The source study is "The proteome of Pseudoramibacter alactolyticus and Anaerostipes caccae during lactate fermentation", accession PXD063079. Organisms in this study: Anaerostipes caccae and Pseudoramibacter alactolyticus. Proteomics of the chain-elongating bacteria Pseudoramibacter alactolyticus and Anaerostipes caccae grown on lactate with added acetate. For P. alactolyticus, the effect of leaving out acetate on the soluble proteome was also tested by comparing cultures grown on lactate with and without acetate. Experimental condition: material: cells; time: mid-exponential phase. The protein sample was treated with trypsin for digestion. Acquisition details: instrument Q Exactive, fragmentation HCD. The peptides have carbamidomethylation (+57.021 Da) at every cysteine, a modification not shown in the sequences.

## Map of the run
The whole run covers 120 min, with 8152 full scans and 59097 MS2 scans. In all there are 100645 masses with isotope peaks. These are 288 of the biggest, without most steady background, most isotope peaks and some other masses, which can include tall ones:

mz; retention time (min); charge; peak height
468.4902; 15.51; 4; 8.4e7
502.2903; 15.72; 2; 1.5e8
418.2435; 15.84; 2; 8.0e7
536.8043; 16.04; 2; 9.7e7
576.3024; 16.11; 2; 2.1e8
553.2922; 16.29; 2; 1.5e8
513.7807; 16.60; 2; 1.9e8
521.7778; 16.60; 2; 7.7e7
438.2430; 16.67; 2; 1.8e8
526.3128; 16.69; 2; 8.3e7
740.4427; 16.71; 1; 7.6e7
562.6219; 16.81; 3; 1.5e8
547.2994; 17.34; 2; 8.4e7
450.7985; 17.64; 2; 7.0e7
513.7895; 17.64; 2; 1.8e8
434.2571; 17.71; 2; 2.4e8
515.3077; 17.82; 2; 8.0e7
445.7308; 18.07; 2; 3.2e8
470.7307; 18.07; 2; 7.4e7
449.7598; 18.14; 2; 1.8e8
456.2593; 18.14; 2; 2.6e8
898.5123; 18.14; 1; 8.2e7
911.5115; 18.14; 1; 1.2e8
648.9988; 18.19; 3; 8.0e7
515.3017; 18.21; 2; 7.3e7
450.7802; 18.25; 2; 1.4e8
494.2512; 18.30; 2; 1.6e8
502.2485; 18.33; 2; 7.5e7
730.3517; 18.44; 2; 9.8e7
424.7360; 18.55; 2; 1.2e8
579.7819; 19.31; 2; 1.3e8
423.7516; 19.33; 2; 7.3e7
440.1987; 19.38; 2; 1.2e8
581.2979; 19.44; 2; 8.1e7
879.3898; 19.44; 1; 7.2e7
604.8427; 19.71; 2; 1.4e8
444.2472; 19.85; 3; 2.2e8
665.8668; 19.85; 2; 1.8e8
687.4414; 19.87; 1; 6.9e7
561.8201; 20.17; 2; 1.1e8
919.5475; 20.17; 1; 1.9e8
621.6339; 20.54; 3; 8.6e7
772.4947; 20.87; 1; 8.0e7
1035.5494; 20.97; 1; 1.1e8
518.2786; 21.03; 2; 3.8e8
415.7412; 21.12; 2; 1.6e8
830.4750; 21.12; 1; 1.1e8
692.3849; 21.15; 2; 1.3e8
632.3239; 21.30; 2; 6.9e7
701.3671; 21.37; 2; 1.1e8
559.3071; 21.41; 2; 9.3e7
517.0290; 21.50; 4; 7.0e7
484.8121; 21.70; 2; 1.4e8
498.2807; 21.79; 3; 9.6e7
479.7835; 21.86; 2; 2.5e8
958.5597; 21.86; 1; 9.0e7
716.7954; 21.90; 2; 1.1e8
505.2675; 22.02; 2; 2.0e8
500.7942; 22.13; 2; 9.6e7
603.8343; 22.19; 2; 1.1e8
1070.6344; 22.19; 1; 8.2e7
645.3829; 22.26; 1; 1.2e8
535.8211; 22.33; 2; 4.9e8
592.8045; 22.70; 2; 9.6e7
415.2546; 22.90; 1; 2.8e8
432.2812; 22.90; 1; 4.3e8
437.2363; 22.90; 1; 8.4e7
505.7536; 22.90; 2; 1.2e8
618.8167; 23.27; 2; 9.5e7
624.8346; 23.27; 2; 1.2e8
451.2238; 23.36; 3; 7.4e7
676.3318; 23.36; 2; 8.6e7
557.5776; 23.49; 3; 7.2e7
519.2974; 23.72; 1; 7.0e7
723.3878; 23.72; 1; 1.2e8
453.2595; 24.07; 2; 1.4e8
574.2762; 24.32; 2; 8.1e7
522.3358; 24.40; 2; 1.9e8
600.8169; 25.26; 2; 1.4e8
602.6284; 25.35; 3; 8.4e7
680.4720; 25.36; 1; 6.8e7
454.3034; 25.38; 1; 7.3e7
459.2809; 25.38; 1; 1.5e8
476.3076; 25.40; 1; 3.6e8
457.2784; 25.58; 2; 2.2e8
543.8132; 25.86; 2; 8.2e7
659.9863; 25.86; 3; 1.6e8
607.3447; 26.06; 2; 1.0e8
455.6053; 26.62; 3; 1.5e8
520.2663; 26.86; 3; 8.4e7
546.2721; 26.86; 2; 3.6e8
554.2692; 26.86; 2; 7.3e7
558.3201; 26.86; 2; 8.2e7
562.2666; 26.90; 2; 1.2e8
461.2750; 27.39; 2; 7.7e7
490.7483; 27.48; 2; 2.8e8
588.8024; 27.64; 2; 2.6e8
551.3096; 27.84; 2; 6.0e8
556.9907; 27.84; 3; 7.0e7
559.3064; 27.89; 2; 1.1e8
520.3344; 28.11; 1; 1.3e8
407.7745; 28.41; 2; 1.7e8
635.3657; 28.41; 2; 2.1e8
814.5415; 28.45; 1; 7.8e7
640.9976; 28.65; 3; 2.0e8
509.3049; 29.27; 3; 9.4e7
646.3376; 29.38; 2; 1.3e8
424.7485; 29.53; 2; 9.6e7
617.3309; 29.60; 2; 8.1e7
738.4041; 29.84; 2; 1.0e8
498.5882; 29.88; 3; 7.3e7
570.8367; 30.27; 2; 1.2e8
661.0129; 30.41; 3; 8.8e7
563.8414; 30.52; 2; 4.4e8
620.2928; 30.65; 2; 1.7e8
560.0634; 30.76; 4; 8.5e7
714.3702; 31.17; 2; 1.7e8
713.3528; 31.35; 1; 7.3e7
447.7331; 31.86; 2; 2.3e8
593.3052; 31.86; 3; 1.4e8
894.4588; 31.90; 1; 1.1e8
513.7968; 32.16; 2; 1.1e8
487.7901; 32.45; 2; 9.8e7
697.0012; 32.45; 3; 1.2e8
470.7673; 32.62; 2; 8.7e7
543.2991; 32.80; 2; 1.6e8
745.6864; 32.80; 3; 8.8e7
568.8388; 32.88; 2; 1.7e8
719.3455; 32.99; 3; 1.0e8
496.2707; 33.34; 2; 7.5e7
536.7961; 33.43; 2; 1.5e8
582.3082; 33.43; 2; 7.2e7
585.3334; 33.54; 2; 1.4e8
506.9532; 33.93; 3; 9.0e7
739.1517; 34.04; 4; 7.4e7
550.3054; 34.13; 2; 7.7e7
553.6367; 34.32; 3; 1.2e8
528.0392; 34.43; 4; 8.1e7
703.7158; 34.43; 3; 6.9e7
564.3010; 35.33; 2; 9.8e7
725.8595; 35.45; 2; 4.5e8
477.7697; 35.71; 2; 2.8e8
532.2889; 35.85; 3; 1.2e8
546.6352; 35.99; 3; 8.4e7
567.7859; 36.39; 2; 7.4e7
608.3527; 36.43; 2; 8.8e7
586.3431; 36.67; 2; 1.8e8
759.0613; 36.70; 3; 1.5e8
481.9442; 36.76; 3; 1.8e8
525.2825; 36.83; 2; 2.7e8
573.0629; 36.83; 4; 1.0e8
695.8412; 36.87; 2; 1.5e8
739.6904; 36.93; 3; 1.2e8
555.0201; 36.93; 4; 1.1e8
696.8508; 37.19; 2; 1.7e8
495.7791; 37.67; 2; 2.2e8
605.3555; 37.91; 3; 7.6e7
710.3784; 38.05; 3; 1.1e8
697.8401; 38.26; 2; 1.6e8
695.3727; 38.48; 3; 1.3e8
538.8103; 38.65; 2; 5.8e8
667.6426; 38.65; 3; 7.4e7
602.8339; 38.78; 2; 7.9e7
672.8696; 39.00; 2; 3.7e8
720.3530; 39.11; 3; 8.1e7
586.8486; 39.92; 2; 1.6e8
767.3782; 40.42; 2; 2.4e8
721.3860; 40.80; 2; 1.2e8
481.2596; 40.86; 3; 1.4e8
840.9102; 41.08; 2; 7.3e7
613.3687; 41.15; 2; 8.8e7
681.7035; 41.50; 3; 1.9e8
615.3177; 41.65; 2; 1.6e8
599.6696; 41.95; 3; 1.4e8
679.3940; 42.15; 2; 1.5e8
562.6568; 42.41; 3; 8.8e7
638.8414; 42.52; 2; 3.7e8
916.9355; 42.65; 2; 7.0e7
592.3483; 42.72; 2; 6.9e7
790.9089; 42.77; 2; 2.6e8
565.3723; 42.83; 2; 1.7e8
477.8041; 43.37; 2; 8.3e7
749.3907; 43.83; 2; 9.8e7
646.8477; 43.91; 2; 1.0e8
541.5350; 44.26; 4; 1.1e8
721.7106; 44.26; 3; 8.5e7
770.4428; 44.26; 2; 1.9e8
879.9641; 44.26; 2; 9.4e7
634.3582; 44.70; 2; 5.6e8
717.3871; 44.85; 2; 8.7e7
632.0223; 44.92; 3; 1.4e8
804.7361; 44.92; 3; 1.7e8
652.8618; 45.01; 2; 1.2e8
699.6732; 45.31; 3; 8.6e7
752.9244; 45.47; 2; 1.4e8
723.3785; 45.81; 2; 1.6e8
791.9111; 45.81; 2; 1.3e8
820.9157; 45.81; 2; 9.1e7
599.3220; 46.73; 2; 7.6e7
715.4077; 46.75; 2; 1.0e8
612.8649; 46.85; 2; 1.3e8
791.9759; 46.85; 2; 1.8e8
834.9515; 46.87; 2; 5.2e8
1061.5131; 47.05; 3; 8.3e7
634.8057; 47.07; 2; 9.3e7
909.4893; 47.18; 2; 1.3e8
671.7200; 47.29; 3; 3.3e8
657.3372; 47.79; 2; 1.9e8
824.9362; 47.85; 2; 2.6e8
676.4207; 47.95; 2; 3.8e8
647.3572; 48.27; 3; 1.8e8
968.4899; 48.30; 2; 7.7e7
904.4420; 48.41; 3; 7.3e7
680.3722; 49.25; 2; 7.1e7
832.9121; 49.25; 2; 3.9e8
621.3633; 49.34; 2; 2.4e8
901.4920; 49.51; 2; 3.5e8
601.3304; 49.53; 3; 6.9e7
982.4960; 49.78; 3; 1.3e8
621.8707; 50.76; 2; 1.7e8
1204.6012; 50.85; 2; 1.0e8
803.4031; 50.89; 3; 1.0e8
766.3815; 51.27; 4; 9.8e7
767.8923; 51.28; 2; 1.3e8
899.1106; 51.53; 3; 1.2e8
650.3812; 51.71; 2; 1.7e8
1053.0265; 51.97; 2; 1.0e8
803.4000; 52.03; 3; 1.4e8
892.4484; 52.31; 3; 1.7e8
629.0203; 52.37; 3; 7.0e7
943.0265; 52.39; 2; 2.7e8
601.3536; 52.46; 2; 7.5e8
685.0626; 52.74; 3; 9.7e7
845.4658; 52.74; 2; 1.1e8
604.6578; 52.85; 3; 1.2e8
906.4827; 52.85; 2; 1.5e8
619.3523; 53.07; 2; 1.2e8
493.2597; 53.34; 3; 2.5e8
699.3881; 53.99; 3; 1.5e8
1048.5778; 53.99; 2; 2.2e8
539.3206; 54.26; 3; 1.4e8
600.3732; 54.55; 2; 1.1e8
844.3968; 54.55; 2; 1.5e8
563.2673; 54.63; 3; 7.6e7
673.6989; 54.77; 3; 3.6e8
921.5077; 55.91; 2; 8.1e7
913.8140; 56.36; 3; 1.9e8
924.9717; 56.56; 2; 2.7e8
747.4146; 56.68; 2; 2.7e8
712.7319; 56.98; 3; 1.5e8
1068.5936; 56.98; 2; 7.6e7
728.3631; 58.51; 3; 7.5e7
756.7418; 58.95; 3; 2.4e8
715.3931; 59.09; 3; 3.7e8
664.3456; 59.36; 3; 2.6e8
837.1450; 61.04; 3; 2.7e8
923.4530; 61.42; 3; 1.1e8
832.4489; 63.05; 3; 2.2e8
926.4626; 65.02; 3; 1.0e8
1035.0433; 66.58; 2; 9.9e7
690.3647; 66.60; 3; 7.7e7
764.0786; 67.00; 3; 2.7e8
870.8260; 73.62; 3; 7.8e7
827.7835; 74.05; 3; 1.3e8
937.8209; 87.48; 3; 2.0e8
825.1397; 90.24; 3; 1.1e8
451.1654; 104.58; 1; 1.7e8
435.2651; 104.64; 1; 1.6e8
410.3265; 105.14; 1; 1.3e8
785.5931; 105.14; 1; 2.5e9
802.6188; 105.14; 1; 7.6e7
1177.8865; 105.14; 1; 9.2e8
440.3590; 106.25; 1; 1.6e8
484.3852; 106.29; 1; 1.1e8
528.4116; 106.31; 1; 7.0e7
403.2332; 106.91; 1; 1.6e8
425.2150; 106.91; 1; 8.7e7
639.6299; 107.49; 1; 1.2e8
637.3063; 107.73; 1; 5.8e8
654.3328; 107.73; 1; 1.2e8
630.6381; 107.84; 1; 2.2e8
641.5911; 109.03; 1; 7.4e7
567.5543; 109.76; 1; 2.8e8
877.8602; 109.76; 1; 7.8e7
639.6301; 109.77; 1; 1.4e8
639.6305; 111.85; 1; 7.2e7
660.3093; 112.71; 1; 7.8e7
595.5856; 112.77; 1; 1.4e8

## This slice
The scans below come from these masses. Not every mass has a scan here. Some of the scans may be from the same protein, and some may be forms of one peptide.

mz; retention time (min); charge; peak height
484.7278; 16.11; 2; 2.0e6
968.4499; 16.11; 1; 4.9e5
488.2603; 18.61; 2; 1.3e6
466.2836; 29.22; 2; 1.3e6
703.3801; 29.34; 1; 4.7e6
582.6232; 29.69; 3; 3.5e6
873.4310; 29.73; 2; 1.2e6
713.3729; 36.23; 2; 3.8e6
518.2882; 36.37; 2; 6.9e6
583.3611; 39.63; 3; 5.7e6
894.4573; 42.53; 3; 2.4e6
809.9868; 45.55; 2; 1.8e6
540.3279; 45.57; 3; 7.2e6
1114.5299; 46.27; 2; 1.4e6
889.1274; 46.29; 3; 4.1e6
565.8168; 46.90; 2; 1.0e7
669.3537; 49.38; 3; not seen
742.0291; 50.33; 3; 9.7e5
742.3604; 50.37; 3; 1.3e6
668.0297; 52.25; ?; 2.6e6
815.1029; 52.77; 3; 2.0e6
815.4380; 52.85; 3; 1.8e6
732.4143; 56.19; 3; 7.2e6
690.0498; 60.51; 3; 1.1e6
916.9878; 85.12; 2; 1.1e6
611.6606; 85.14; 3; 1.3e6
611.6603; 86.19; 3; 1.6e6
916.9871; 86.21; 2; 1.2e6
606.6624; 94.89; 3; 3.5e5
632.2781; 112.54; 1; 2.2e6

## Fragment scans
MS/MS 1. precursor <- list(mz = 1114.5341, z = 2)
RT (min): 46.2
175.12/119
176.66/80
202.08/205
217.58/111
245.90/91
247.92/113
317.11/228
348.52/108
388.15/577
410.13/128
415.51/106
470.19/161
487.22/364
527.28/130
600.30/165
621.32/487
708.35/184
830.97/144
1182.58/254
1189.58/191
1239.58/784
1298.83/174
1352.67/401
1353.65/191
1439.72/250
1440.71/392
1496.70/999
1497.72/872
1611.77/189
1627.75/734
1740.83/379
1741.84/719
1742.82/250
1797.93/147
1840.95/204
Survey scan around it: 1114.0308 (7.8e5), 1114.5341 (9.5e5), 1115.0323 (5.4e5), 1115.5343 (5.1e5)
Best candidate: NSDAVLMGSIGGNTTTSPWYR at M+1
Reliability: 0.99
Other contenders: nothing close
Protein: 3-isopropylmalate dehydrogenase (leuB, B0MCE2, Anaerostipes caccae)
Explained peaks: 1496.70 y14, 1239.58 y11, 1627.75 y15, 1741.84 y16 isotope, 388.15 b4, 621.32 y4, 1352.67 y12, 1740.83 y16, 487.22 b5, 317.11 b3, 202.08 b2, 708.35 y5, 600.30 b6, 470.19 b5-NH3, 175.12 y1

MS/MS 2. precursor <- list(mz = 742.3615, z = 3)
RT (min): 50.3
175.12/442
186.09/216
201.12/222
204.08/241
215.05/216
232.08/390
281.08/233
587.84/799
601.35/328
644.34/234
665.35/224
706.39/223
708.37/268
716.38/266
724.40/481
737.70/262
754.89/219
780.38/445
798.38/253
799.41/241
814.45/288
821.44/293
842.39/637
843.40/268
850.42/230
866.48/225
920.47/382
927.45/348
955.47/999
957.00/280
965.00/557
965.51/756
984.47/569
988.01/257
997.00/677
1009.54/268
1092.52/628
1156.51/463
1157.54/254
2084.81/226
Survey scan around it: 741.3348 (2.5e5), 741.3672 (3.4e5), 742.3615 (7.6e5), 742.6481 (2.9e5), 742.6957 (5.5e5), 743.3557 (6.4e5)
Best candidate: ACPLRDEIIGDGFDMVIM[+15.9949]R at M+1
Reliability: 0.50
Other contenders: ACPLRDEIIGDGFDM[+15.9949]VIMR at M+1 0.45
The fragments leave the site open.
Protein: 3-isopropylmalate dehydrogenase (leuB, B0MCE2, Anaerostipes caccae)
Explained peaks, taking the likeliest candidate: 955.47 b8, 965.51 y17-CH4SO(2+) isotope, 997.00 y17(2+), 842.39 b7, 1092.52 y10-CH4SO, 984.47 y8, 965.00 y17-CH4SO(2+), 724.40 int PLRDEI, 1156.51 y10, 780.38 y6, 175.12 y1, 232.08 b2, 920.47 y8-CH4SO, 927.45 y7, 601.35 y5-CH4SO, 716.38 y6-CH4SO, 988.01 y17-H2O(2+), 204.08 a2, 665.35 y5

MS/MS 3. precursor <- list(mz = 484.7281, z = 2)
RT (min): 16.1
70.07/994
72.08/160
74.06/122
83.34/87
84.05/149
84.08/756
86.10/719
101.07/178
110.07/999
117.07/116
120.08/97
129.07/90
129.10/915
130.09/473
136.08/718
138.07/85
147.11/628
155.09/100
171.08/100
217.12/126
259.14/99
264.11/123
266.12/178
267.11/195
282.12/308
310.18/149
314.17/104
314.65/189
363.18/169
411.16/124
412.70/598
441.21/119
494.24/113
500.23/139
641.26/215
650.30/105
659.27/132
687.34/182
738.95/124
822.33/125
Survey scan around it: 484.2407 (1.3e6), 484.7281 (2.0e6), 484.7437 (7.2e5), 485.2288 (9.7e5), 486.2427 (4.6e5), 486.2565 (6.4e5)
Best candidate: SGHEFTYK
Reliability: 0.99
Other contenders: nothing close
Protein: 3-isopropylmalate dehydrogenase (leuB, B0MCE2, Anaerostipes caccae)
Explained peaks: 110.07 immonium H, 129.10 y1-H2O, 84.08 immonium K-NH3, 136.08 immonium Y, 147.11 y1, 412.70 y6(2+), 130.09 y1-NH3, 282.12 b3, 641.26 b6-H2O, 267.11 int HE, 687.34 y5, 84.05 immonium E-H2O, 310.18 y2, 659.27 b6, 822.33 b7, 411.16 b4, 264.11 b3-H2O, 74.06 immonium T, 441.21 y7(2+), 117.07 a2, 120.08 immonium F

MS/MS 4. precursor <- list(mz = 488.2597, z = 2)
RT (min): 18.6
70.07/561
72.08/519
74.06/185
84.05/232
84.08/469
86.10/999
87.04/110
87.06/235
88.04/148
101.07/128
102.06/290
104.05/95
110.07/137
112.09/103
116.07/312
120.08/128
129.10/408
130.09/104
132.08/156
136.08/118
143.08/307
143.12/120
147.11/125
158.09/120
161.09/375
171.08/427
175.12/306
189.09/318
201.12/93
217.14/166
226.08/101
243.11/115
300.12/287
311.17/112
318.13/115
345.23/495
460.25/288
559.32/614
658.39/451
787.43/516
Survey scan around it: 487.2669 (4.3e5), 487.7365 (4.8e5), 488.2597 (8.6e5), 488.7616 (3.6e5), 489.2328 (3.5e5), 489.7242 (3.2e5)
Best candidate: STEVVDGIR
Reliability: 0.99
Other contenders: nothing close
Protein: 3-isopropylmalate dehydrogenase (leuB, B0MCE2, Anaerostipes caccae)
Explained peaks: 86.10 immonium L/I, 559.32 y5, 72.08 immonium V, 787.43 y7, 345.23 y3, 658.39 y6, 171.08 b2-H2O, 161.09 a2, 189.09 b2, 175.12 y1, 102.06 immonium E, 460.25 y4, 300.12 b3-H2O, 84.05 immonium E-H2O, 74.06 immonium T, 88.04 immonium D, 158.09 y1-NH3, 318.13 b3, 112.09 immonium R-NH3

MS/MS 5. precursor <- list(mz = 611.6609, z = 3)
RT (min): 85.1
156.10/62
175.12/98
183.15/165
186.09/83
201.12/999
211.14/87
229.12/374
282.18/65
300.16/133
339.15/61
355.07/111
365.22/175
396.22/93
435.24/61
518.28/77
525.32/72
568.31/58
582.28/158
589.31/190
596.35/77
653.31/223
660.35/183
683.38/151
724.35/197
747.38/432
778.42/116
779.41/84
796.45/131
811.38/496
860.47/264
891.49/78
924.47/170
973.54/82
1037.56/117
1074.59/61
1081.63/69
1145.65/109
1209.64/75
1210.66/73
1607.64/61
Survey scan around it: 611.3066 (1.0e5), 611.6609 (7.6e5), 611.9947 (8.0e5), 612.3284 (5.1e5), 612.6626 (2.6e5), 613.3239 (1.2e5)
Best candidate: DIANPIATILSAAM[+15.9949]M[+15.9949]LR
Reliability: 0.99
Other contenders: nothing close
Protein: 3-isopropylmalate dehydrogenase (leuB, B0MCE2, Anaerostipes caccae)
Explained peaks: 201.12 a2, 811.38 y7, 747.38 y7-CH4SO, 229.12 b2, 860.47 y8-CH4SO, 653.31 y5, 724.35 y6, 589.31 y5-CH4SO, 660.35 y6-CH4SO, 924.47 y8, 183.15 int PI-CO, 582.28 y4, 300.16 b3, 1037.56 y9, 778.42 b8-H2O, 175.12 y1, 396.22 int IANP, 211.14 int PI, 779.41 b8-NH3, 186.09 int AN, 891.49 b9-H2O, 518.28 y4-CH4SO, 1209.64 y11, 282.18 int PIA, 1074.59 y10-CH4SO, 435.24 y3

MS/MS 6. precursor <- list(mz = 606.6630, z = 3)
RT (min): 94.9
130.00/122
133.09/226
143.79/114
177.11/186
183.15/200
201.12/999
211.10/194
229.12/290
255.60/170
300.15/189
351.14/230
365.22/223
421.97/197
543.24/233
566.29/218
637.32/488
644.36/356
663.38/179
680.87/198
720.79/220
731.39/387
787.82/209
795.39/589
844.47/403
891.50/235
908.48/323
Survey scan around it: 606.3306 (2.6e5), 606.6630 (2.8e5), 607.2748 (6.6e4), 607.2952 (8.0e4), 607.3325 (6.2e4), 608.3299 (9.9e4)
Best candidate: DIANPIATILSAAMM[+15.9949]LR at M+1
Reliability: 0.60
Other contenders: DIANPIATILSAAM[+15.9949]MLR at M+1 0.30
The fragments leave the site open.
Protein: 3-isopropylmalate dehydrogenase (leuB, B0MCE2, Anaerostipes caccae)
Explained peaks, taking the likeliest candidate: 201.12 a2, 795.39 y7, 637.32 y5, 731.39 y7-CH4SO, 644.36 y6-CH4SO, 908.48 y8, 229.12 b2, 891.50 b9-H2O, 566.29 y4, 300.15 b3

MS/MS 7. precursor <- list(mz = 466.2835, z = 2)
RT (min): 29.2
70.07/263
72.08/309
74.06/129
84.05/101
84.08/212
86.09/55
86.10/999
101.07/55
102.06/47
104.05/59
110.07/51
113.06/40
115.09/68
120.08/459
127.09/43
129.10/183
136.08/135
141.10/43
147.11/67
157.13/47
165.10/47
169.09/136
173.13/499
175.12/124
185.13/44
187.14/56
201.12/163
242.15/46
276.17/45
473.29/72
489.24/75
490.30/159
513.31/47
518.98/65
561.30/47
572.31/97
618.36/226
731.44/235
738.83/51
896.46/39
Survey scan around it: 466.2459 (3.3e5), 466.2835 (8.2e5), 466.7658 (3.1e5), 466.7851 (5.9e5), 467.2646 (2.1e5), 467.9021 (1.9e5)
Best candidate: SIIQTLTR
Reliability: 0.99
Other contenders: nothing close
Protein: Multifunctional fusion protein (secD, B0MBW9, Anaerostipes caccae)
Explained peaks: 86.10 immonium L/I, 173.13 a2, 731.44 y6, 618.36 y5, 201.12 b2, 490.30 y4, 74.06 immonium T, 175.12 y1, 84.05 immonium Q-NH3, 101.07 immonium Q, 242.15 int IQ, 276.17 y2

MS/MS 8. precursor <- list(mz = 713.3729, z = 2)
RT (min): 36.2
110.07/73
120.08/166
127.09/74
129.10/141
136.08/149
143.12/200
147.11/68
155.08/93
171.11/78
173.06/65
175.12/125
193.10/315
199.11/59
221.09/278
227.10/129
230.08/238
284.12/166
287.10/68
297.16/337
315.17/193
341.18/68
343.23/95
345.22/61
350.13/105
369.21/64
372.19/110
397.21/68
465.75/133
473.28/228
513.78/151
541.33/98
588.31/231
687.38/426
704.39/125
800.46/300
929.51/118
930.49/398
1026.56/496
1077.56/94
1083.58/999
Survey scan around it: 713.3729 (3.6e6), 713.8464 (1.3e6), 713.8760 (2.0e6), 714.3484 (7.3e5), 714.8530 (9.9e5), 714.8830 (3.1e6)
Best candidate: GDGIGPEIVDQAVR
Reliability: 0.99
Other contenders: nothing close
Protein: 3-isopropylmalate dehydrogenase (leuB, B0MCE2, Anaerostipes caccae)
Explained peaks: 1083.58 y10, 1026.56 y9, 687.38 y6, 800.46 y7, 230.08 b3, 588.31 y5, 473.28 y4, 143.12 int GI-CO, 284.12 int GPE, 513.78 y9(2+), 227.10 int PE, 175.12 y1, 929.51 y8, 155.08 int GP, 171.11 int GI, 127.09 int GP-CO, 397.21 int IGPE, 173.06 b2, 345.22 y3, 199.11 int PE-CO
Apparently also in the isolation window: GYEFPEYPTPVK, 2+, precursor 713.85. Ions: 147.11 y1, 221.09 b2, 343.23 y3, 350.13 b3, 541.33 y5, 930.49 y8, 1077.56 y9

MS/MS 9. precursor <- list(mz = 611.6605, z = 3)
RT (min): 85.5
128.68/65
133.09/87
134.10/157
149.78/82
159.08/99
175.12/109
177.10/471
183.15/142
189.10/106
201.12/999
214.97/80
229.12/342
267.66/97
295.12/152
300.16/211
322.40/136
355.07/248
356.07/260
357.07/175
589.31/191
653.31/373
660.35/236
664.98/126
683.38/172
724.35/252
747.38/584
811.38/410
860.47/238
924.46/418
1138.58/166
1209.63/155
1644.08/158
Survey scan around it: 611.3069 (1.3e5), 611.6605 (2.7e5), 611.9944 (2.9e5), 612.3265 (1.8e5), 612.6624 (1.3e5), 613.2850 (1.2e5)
Same precursor as scan 5 and at about the same time. Recurring here: scan 5's b2, b3, y1, y5, y6, y7, y8 and y11.
Best candidate: DIANPIATILSAAM[+15.9949]M[+15.9949]LR
Reliability: 0.99
Other contenders: nothing close
Protein: 3-isopropylmalate dehydrogenase (leuB, B0MCE2, Anaerostipes caccae)
Explained peaks: 201.12 a2, 747.38 y7-CH4SO, 924.46 y8, 811.38 y7, 653.31 y5, 229.12 b2, 724.35 y6, 660.35 y6-CH4SO, 300.16 b3, 589.31 y5-CH4SO, 1138.58 y10, 1209.63 y11, 175.12 y1, 159.08 int SA

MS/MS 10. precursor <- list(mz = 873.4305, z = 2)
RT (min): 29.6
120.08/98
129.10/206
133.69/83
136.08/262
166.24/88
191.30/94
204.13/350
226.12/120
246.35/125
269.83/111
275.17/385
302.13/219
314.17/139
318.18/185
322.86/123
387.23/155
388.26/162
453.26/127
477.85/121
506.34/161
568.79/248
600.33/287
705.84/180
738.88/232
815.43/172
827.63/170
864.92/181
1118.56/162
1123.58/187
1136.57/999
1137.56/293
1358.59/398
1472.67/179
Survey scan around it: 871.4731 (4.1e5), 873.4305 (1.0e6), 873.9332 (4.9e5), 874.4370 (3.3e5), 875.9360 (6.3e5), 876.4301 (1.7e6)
Best candidate: FGLYEPSHGSAPDIAGK
Reliability: 0.90
Other contenders: nothing close
Protein: 3-isopropylmalate dehydrogenase (leuB, B0MCE2, Anaerostipes caccae)
Explained peaks: 1136.57 y12, 1358.59 b13, 275.17 y3, 204.13 y2, 600.33 y6, 136.08 immonium Y, 568.79 y12(2+), 129.10 y1-H2O, 318.18 b3, 864.92 precursor-NH3(2+), 705.84 y14-H2O(2+), 1118.56 y12-H2O, 388.26 y4, 120.08 immonium F

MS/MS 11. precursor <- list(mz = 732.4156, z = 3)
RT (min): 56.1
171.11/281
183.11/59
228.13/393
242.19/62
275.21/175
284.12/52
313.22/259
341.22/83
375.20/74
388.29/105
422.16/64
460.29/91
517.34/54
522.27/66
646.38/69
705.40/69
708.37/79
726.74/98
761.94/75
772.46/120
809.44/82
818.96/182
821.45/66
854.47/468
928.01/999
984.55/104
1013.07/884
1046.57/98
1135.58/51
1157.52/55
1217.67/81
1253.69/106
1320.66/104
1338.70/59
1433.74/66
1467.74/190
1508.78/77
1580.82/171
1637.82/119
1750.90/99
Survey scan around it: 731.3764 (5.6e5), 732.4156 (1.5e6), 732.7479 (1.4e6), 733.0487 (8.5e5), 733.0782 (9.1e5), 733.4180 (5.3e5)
Best candidate: GLGLFANIRPAYLYEELKK
Reliability: 0.99
Other contenders: nothing close
Protein: 3-isopropylmalate dehydrogenase (leuB, B0MCE2, Anaerostipes caccae)
Explained peaks: 928.01 y15(2+), 1013.07 y17(2+), 854.47 y14(2+), 228.13 b3, 171.11 b2, 313.22 a4, 818.96 y13(2+), 275.21 y2, 1253.69 y10, 388.29 y3, 984.55 y16(2+), 726.74 precursor-NH3(3+), 341.22 b4, 809.44 y6, 761.94 y12(2+), 646.38 y5, 705.40 y11(2+), 422.16 int YEE, 242.19 int LK, 517.34 y4

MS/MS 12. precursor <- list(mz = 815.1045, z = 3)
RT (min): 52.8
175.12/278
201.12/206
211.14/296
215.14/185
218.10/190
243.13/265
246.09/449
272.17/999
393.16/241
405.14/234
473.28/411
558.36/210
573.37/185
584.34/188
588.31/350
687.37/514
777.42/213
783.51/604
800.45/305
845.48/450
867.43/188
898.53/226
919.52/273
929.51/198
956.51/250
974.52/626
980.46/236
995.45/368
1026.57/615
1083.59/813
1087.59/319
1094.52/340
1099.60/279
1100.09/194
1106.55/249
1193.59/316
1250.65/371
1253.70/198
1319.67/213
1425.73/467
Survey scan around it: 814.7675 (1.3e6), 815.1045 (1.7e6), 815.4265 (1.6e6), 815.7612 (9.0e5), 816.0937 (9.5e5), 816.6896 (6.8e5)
Best candidate: MNFNVAVIKGDGIGPEIVDQAVR at M+1
Reliability: 0.95
Other contenders: nothing close
Protein: 3-isopropylmalate dehydrogenase (leuB, B0MCE2, Anaerostipes caccae)
Explained peaks: 1083.59 y10, 1026.57 y9, 687.37 y6, 1425.73 y14, 246.09 b2, 473.28 y4, 588.31 y5, 800.45 y7, 175.12 y1, 393.16 b3, 777.42 y15(2+), 929.51 y8, 1253.70 y12, 218.10 a2

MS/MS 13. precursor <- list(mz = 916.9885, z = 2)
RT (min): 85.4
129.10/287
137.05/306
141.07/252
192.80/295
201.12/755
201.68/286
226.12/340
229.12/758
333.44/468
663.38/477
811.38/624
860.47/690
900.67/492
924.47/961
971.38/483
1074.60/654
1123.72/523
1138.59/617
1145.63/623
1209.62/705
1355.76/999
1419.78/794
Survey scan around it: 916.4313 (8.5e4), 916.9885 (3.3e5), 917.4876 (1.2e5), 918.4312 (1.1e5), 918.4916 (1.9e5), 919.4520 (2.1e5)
The same neutral mass as scan 5, in a different charge state and at about the same time. Recurring here: that scan's b2, y7, y8 and y11.
Best candidate: DIANPIATILSAAM[+15.9949]M[+15.9949]LR
Reliability: 0.90
Other contenders: nothing close
Protein: 3-isopropylmalate dehydrogenase (leuB, B0MCE2, Anaerostipes caccae)
Explained peaks: 924.47 y8, 1419.78 y13, 229.12 b2, 201.12 a2, 1209.62 y11, 860.47 y8-CH4SO, 1074.60 y10-CH4SO, 811.38 y7, 1145.63 y11-CH4SO, 1138.59 y10

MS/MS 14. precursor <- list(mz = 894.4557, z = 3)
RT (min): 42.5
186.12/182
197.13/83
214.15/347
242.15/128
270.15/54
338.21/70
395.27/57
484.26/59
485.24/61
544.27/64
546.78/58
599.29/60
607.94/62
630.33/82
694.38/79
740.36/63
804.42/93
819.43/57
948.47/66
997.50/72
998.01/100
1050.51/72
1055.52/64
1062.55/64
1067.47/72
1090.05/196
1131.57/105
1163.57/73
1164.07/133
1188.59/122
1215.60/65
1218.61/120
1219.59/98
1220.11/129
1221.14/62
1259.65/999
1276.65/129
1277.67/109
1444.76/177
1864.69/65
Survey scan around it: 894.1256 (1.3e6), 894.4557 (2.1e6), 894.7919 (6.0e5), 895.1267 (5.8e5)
Best candidate: QILM[+15.9949]GGASIDAYGKPLTEETLETAR at M+1
Reliability: 0.90
Other contenders: nothing close
Protein: 3-isopropylmalate dehydrogenase (leuB, B0MCE2, Anaerostipes caccae)
Explained peaks: 1259.65 y11, 214.15 a2, 1090.05 y21(2+), 186.12 int GK, 1444.76 y13, 1164.07 y22(2+) isotope, 1276.65 y24(2+), 1220.11 y23(2+), 242.15 b2, 1131.57 y22-CH4SO(2+), 804.42 y14(2+), 630.33 y11(2+), 694.38 y12(2+), 1163.57 y22(2+), 997.50 y18(2+), 338.21 b3-NH3, 948.47 y8, 1055.52 b11-H2O, 485.24 b4-NH3, 599.29 b6-NH3, 484.26 b4-H2O, 819.43 y7

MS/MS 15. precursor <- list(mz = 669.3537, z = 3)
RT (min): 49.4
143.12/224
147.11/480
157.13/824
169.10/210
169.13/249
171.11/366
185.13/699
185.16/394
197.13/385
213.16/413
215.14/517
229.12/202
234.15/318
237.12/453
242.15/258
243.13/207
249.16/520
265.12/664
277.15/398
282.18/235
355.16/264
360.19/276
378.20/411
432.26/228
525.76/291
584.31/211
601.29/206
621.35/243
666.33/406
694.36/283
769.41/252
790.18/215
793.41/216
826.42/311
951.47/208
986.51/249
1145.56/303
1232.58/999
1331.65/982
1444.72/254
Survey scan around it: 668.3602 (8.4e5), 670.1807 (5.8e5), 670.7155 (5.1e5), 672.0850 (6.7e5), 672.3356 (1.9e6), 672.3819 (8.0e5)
Best candidate: ALITYIVSGDFGYETTKK
Reliability: 0.90
Other contenders: nothing close
Protein: Tryptophan synthase alpha chain (trpA, B0M9H6, Anaerostipes caccae)
Explained peaks: 1232.58 y11, 1331.65 y12, 157.13 a2, 185.13 b2, 147.11 y1, 378.20 int ITY, 666.33 y12(2+), 826.42 y7, 1145.56 y10, 360.19 int ITY-H2O, 1444.72 y13, 769.41 y6

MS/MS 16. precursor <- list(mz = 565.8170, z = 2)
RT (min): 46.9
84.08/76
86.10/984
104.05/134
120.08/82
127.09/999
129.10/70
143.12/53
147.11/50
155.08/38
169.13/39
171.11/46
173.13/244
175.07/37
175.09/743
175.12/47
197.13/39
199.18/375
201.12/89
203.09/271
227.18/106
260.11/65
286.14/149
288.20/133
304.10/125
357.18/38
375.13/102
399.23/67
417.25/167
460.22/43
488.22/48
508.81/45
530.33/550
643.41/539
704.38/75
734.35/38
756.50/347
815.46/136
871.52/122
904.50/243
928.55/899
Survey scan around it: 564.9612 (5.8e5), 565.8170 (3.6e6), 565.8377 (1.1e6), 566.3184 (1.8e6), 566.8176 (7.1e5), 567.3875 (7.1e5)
Best candidate: AMGDLIIERI
Reliability: 0.99
Other contenders: nothing close
Protein: 3-isopropylmalate dehydrogenase (leuB, B0MCE2, Anaerostipes caccae)
Explained peaks: 86.10 immonium L/I, 928.55 y8, 175.09 a2, 530.33 y4, 643.41 y5, 199.18 int LI-CO, 756.50 y6, 203.09 b2, 417.25 y3, 286.14 int GDL, 104.05 immonium M, 288.20 y2, 304.10 int MGD, 871.52 y7, 227.18 int LI, 375.13 b4, 399.23 int GDLI, 260.11 b3, 488.22 b5, 460.22 a5

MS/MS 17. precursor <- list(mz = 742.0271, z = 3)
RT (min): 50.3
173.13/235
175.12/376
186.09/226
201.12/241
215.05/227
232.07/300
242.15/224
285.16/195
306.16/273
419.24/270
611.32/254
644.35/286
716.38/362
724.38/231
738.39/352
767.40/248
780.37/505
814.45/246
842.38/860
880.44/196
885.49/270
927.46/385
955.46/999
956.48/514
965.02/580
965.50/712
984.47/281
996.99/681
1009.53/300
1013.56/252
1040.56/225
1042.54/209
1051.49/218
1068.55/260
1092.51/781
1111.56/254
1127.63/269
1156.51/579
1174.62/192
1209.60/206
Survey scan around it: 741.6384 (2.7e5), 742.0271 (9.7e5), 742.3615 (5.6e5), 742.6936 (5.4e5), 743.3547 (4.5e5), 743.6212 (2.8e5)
Best candidate: ACPLRDEIIGDGFDM[+15.9949]VIMR
Reliability: 0.98
Other contenders: nothing close
Protein: 3-isopropylmalate dehydrogenase (leuB, B0MCE2, Anaerostipes caccae)
Explained peaks: 955.46 b8, 842.38 b7, 1092.51 y10-CH4SO, 996.99 y17(2+), 1156.51 y10, 780.37 y6, 175.12 y1, 232.07 b2, 984.47 y8, 306.16 y2, 419.24 y3, 1068.55 b9, 611.32 int PLRDE, 1040.56 a9

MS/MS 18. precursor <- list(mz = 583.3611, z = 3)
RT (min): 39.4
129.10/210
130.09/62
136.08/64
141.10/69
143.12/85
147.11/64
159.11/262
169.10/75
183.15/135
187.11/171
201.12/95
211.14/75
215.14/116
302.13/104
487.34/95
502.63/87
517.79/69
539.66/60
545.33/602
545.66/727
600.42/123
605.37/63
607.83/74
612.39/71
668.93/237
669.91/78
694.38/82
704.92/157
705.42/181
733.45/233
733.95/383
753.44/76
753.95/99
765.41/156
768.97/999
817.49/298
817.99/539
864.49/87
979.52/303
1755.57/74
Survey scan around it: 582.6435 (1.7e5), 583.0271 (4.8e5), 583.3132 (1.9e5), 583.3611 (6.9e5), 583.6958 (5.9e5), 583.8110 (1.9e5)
Best candidate: LPAELRPEAGLLALRK at M+1
Reliability: 0.99
Other contenders: nothing close
Protein: 3-isopropylmalate dehydrogenase (leuB, B0MCE2, Anaerostipes caccae)
Explained peaks: 768.97 y14(2+), 545.66 y15(3+) isotope, 545.33 y15(3+), 817.99 y15(2+) isotope, 733.95 y13(2+) isotope, 817.49 y15(2+), 668.93 y12(2+), 733.45 y13(2+), 129.10 y1-H2O, 183.15 a2, 600.42 y5, 487.34 y4, 211.14 b2, 612.39 y11(2+), 517.79 b10(2+), 147.11 y1, 130.09 y1-NH3

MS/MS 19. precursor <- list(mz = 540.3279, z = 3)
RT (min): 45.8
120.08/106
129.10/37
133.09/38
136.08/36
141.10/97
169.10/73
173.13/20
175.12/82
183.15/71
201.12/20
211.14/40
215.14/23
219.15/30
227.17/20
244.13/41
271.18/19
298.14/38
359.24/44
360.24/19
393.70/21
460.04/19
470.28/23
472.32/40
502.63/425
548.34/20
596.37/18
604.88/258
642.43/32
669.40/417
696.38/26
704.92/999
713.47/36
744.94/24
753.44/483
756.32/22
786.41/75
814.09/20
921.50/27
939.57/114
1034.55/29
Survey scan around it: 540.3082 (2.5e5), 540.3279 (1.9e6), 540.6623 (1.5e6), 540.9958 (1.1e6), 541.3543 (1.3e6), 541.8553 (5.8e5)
Best candidate: LPAELRPEAGLLALR
Reliability: 0.99
Other contenders: nothing close
Protein: 3-isopropylmalate dehydrogenase (leuB, B0MCE2, Anaerostipes caccae)
Explained peaks: 704.92 y13(2+), 753.44 y14(2+), 502.63 y14(3+), 669.40 y12(2+), 604.88 y11(2+), 939.57 y9, 141.10 int PA-CO, 175.12 y1, 169.10 int PA, 183.15 a2, 359.24 y3, 472.32 y4, 211.14 b2, 298.14 int PAE, 713.47 y7, 642.43 y6, 1034.55 b10, 744.94 y14-NH3(2+), 470.28 y9(2+), 227.17 int LL, 548.34 y10(2+), 271.18 y2-NH3

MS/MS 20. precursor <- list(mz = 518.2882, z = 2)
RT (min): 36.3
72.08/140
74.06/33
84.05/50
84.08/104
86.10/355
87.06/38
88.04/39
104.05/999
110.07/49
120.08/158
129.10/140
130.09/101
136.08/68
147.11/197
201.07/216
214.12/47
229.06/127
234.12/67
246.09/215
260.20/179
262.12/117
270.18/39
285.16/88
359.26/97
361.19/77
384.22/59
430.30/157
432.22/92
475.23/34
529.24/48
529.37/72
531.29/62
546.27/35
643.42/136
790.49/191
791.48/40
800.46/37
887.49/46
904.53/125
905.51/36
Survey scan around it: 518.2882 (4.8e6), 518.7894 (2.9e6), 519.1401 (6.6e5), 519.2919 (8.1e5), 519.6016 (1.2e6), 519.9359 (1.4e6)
Best candidate: MNFNVAVIK
Reliability: 0.99
Other contenders: nothing close
Protein: 3-isopropylmalate dehydrogenase (leuB, B0MCE2, Anaerostipes caccae)
Explained peaks: 104.05 immonium M, 86.10 immonium L/I, 246.09 b2, 147.11 y1, 790.49 y7, 260.20 y2, 120.08 immonium F, 430.30 y4, 72.08 immonium V, 129.10 y1-H2O, 643.42 y6, 229.06 b2-NH3, 904.53 y8, 262.12 int NF, 84.08 immonium K-NH3, 130.09 y1-NH3, 359.26 y3, 432.22 int FNVA, 285.16 int NVA, 361.19 int FNV, 529.37 y5, 234.12 int NF-CO, 384.22 int NVAV, 214.12 int NV, 887.49 y8-NH3, 270.18 int VAV, 87.06 immonium N, 475.23 int NFNV

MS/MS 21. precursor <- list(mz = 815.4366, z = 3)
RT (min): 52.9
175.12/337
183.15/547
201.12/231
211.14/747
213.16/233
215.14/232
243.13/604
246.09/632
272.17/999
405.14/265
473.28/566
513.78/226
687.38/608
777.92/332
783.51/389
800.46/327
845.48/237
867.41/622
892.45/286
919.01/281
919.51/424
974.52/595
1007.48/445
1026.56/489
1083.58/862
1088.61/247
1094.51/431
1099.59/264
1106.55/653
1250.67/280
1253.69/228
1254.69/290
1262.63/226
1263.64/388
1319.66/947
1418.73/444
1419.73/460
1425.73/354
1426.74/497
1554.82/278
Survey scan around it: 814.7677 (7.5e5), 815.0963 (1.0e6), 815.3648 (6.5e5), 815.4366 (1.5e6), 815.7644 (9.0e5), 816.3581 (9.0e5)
Best candidate: MNFNVAVIKGDGIGPEIVDQAVR at M+2
Reliability: 0.85
Other contenders: other 0.15
Protein: 3-isopropylmalate dehydrogenase (leuB, B0MCE2, Anaerostipes caccae)
Explained peaks: 1083.58 y10, 246.09 b2, 687.38 y6, 473.28 y4, 1426.74 y14 isotope, 1026.56 y9, 919.51 y18(2+) isotope, 1425.73 y14, 175.12 y1, 800.46 y7, 1254.69 y12 isotope, 919.01 y18(2+), 1253.69 y12, 513.78 y9(2+)

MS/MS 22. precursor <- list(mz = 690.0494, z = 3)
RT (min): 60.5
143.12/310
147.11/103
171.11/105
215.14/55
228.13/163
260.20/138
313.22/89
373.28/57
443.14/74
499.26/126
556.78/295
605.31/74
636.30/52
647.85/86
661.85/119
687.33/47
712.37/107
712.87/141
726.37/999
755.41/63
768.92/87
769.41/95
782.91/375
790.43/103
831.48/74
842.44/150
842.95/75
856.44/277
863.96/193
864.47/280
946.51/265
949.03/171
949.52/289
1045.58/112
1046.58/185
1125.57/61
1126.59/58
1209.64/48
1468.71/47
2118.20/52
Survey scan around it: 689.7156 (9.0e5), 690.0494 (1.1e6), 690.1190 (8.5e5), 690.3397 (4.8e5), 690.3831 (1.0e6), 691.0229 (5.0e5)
Best candidate: GLGLFANIRPAYLYEELK at M+1
Reliability: 0.90
Other contenders: nothing close
Protein: 3-isopropylmalate dehydrogenase (leuB, B0MCE2, Anaerostipes caccae)
Explained peaks: 143.12 a2, 949.52 y16(2+) isotope, 864.47 y14(2+) isotope, 863.96 y14(2+), 949.03 y16(2+), 228.13 b3, 260.20 y2, 171.11 b2, 147.11 y1, 790.43 y13(2+), 769.41 b8-NH3, 1125.57 y9

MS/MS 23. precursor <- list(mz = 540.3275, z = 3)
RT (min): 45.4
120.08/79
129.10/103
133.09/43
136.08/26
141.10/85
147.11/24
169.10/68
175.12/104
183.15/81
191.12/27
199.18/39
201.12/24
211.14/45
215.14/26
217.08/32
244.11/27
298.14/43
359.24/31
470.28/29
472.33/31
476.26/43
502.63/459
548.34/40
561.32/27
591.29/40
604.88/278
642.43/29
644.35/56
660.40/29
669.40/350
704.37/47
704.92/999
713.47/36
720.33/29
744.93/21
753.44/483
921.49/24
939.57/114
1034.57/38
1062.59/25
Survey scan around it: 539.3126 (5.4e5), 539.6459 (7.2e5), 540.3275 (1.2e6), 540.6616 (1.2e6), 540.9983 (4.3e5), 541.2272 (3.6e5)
The same precursor as scan 19 and at about the same time. Recurring here: scan 19's y9, y9(2+), y10(2+), y11(2+), y12(2+), y13(2+), y14(2+) and y14(3+).
Best candidate: LPAELRPEAGLLALR
Reliability: 0.99
Other contenders: nothing close
Protein: 3-isopropylmalate dehydrogenase (leuB, B0MCE2, Anaerostipes caccae)
Explained peaks: 704.92 y13(2+), 753.44 y14(2+), 502.63 y14(3+), 669.40 y12(2+), 604.88 y11(2+), 939.57 y9, 175.12 y1, 141.10 int PA-CO, 183.15 a2, 169.10 int PA, 211.14 b2, 298.14 int PAE, 548.34 y10(2+), 1034.57 b10, 713.47 y7, 359.24 y3, 472.33 y4, 660.40 y12-H2O(2+), 642.43 y6, 470.28 y9(2+), 744.93 y14-NH3(2+)

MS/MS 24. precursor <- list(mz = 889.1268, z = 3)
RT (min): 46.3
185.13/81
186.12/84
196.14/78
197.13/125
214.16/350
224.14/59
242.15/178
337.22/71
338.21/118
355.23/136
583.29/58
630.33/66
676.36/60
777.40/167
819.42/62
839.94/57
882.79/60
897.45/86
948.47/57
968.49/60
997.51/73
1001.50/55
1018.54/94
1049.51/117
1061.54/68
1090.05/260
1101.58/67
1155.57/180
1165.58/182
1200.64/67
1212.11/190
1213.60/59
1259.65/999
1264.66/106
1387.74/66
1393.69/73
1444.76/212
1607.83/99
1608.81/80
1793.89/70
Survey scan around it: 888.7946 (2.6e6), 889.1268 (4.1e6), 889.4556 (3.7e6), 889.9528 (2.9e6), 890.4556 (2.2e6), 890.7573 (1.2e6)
Best candidate: QILMGGASIDAYGKPLTEETLETAR at M+1
Reliability: 0.99
Other contenders: nothing close
Protein: 3-isopropylmalate dehydrogenase (leuB, B0MCE2, Anaerostipes caccae)
Explained peaks: 1259.65 y11, 214.16 a2, 1090.05 y21(2+), 1444.76 y13, 1212.11 y23(2+), 1155.57 y22(2+), 242.15 b2, 355.23 b3, 338.21 b3-NH3, 1049.51 y9, 1607.83 y14, 897.45 y16(2+), 186.12 int GK, 997.51 y18(2+), 337.22 b3-H2O, 1793.89 y16, 1061.54 y20(2+), 1387.74 y12, 630.33 y11(2+), 819.42 y7, 968.49 b10-H2O, 882.79 precursor-H2O(3+), 224.14 b2-H2O, 583.29 b6-NH3, 948.47 y8, 839.94 y15(2+)

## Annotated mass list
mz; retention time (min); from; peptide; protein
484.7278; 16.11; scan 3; SGHEFTYK; leuB
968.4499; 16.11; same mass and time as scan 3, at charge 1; SGHEFTYK; leuB
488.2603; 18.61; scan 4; STEVVDGIR; leuB
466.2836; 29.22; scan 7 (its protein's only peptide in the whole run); SIIQTLTR; secD (rests on one peptide)
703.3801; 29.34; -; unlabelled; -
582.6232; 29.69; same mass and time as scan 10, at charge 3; FGLYEPSHGSAPDIAGK; leuB
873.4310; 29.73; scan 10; FGLYEPSHGSAPDIAGK; leuB
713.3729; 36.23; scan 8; GDGIGPEIVDQAVR; leuB
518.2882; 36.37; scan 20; MNFNVAVIK; leuB
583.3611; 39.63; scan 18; LPAELRPEAGLLALRK at M+1; leuB
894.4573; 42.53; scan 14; QILM[+15.9949]GGASIDAYGKPLTEETLETAR at M+1; leuB
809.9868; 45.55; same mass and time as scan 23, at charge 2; LPAELRPEAGLLALR; leuB
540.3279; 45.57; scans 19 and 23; LPAELRPEAGLLALR; leuB
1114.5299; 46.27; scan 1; NSDAVLMGSIGGNTTTSPWYR at M+1; leuB
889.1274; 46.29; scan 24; QILMGGASIDAYGKPLTEETLETAR at M+1; leuB
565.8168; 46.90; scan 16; AMGDLIIERI; leuB
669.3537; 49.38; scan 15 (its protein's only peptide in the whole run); ALITYIVSGDFGYETTKK; trpA (rests on one peptide)
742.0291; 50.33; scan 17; ACPLRDEIIGDGFDM[+15.9949]VIMR; leuB
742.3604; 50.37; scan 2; ACPLRDEIIGDGFDMVIM[+15.9949]R at M+1 (site uncertain); leuB
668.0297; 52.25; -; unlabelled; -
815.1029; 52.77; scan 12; MNFNVAVIKGDGIGPEIVDQAVR at M+1; leuB
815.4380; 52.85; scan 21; MNFNVAVIKGDGIGPEIVDQAVR at M+2; leuB
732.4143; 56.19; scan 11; GLGLFANIRPAYLYEELKK; leuB
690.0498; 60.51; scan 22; GLGLFANIRPAYLYEELK at M+1; leuB
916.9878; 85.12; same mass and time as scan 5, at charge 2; DIANPIATILSAAM[+15.9949]M[+15.9949]LR; leuB
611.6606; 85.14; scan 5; DIANPIATILSAAM[+15.9949]M[+15.9949]LR; leuB
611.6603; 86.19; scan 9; DIANPIATILSAAM[+15.9949]M[+15.9949]LR; leuB
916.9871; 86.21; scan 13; DIANPIATILSAAM[+15.9949]M[+15.9949]LR; leuB
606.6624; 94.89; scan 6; DIANPIATILSAAMM[+15.9949]LR at M+1 (site uncertain); leuB
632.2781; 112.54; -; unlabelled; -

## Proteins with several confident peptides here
- Scans 1, 2, 3, 4, 5, 6, 8, 9, 10, 11, 12, 13, 14, 16, 17, 18, 19, 20, 21, 22, 23 and 24: 15 peptides of 3-isopropylmalate dehydrogenase (leuB, B0MCE2, Anaerostipes caccae). These scans cover residues 1-23, 32-139, 151-159, 277-310 and 351-360 of its 360 residues.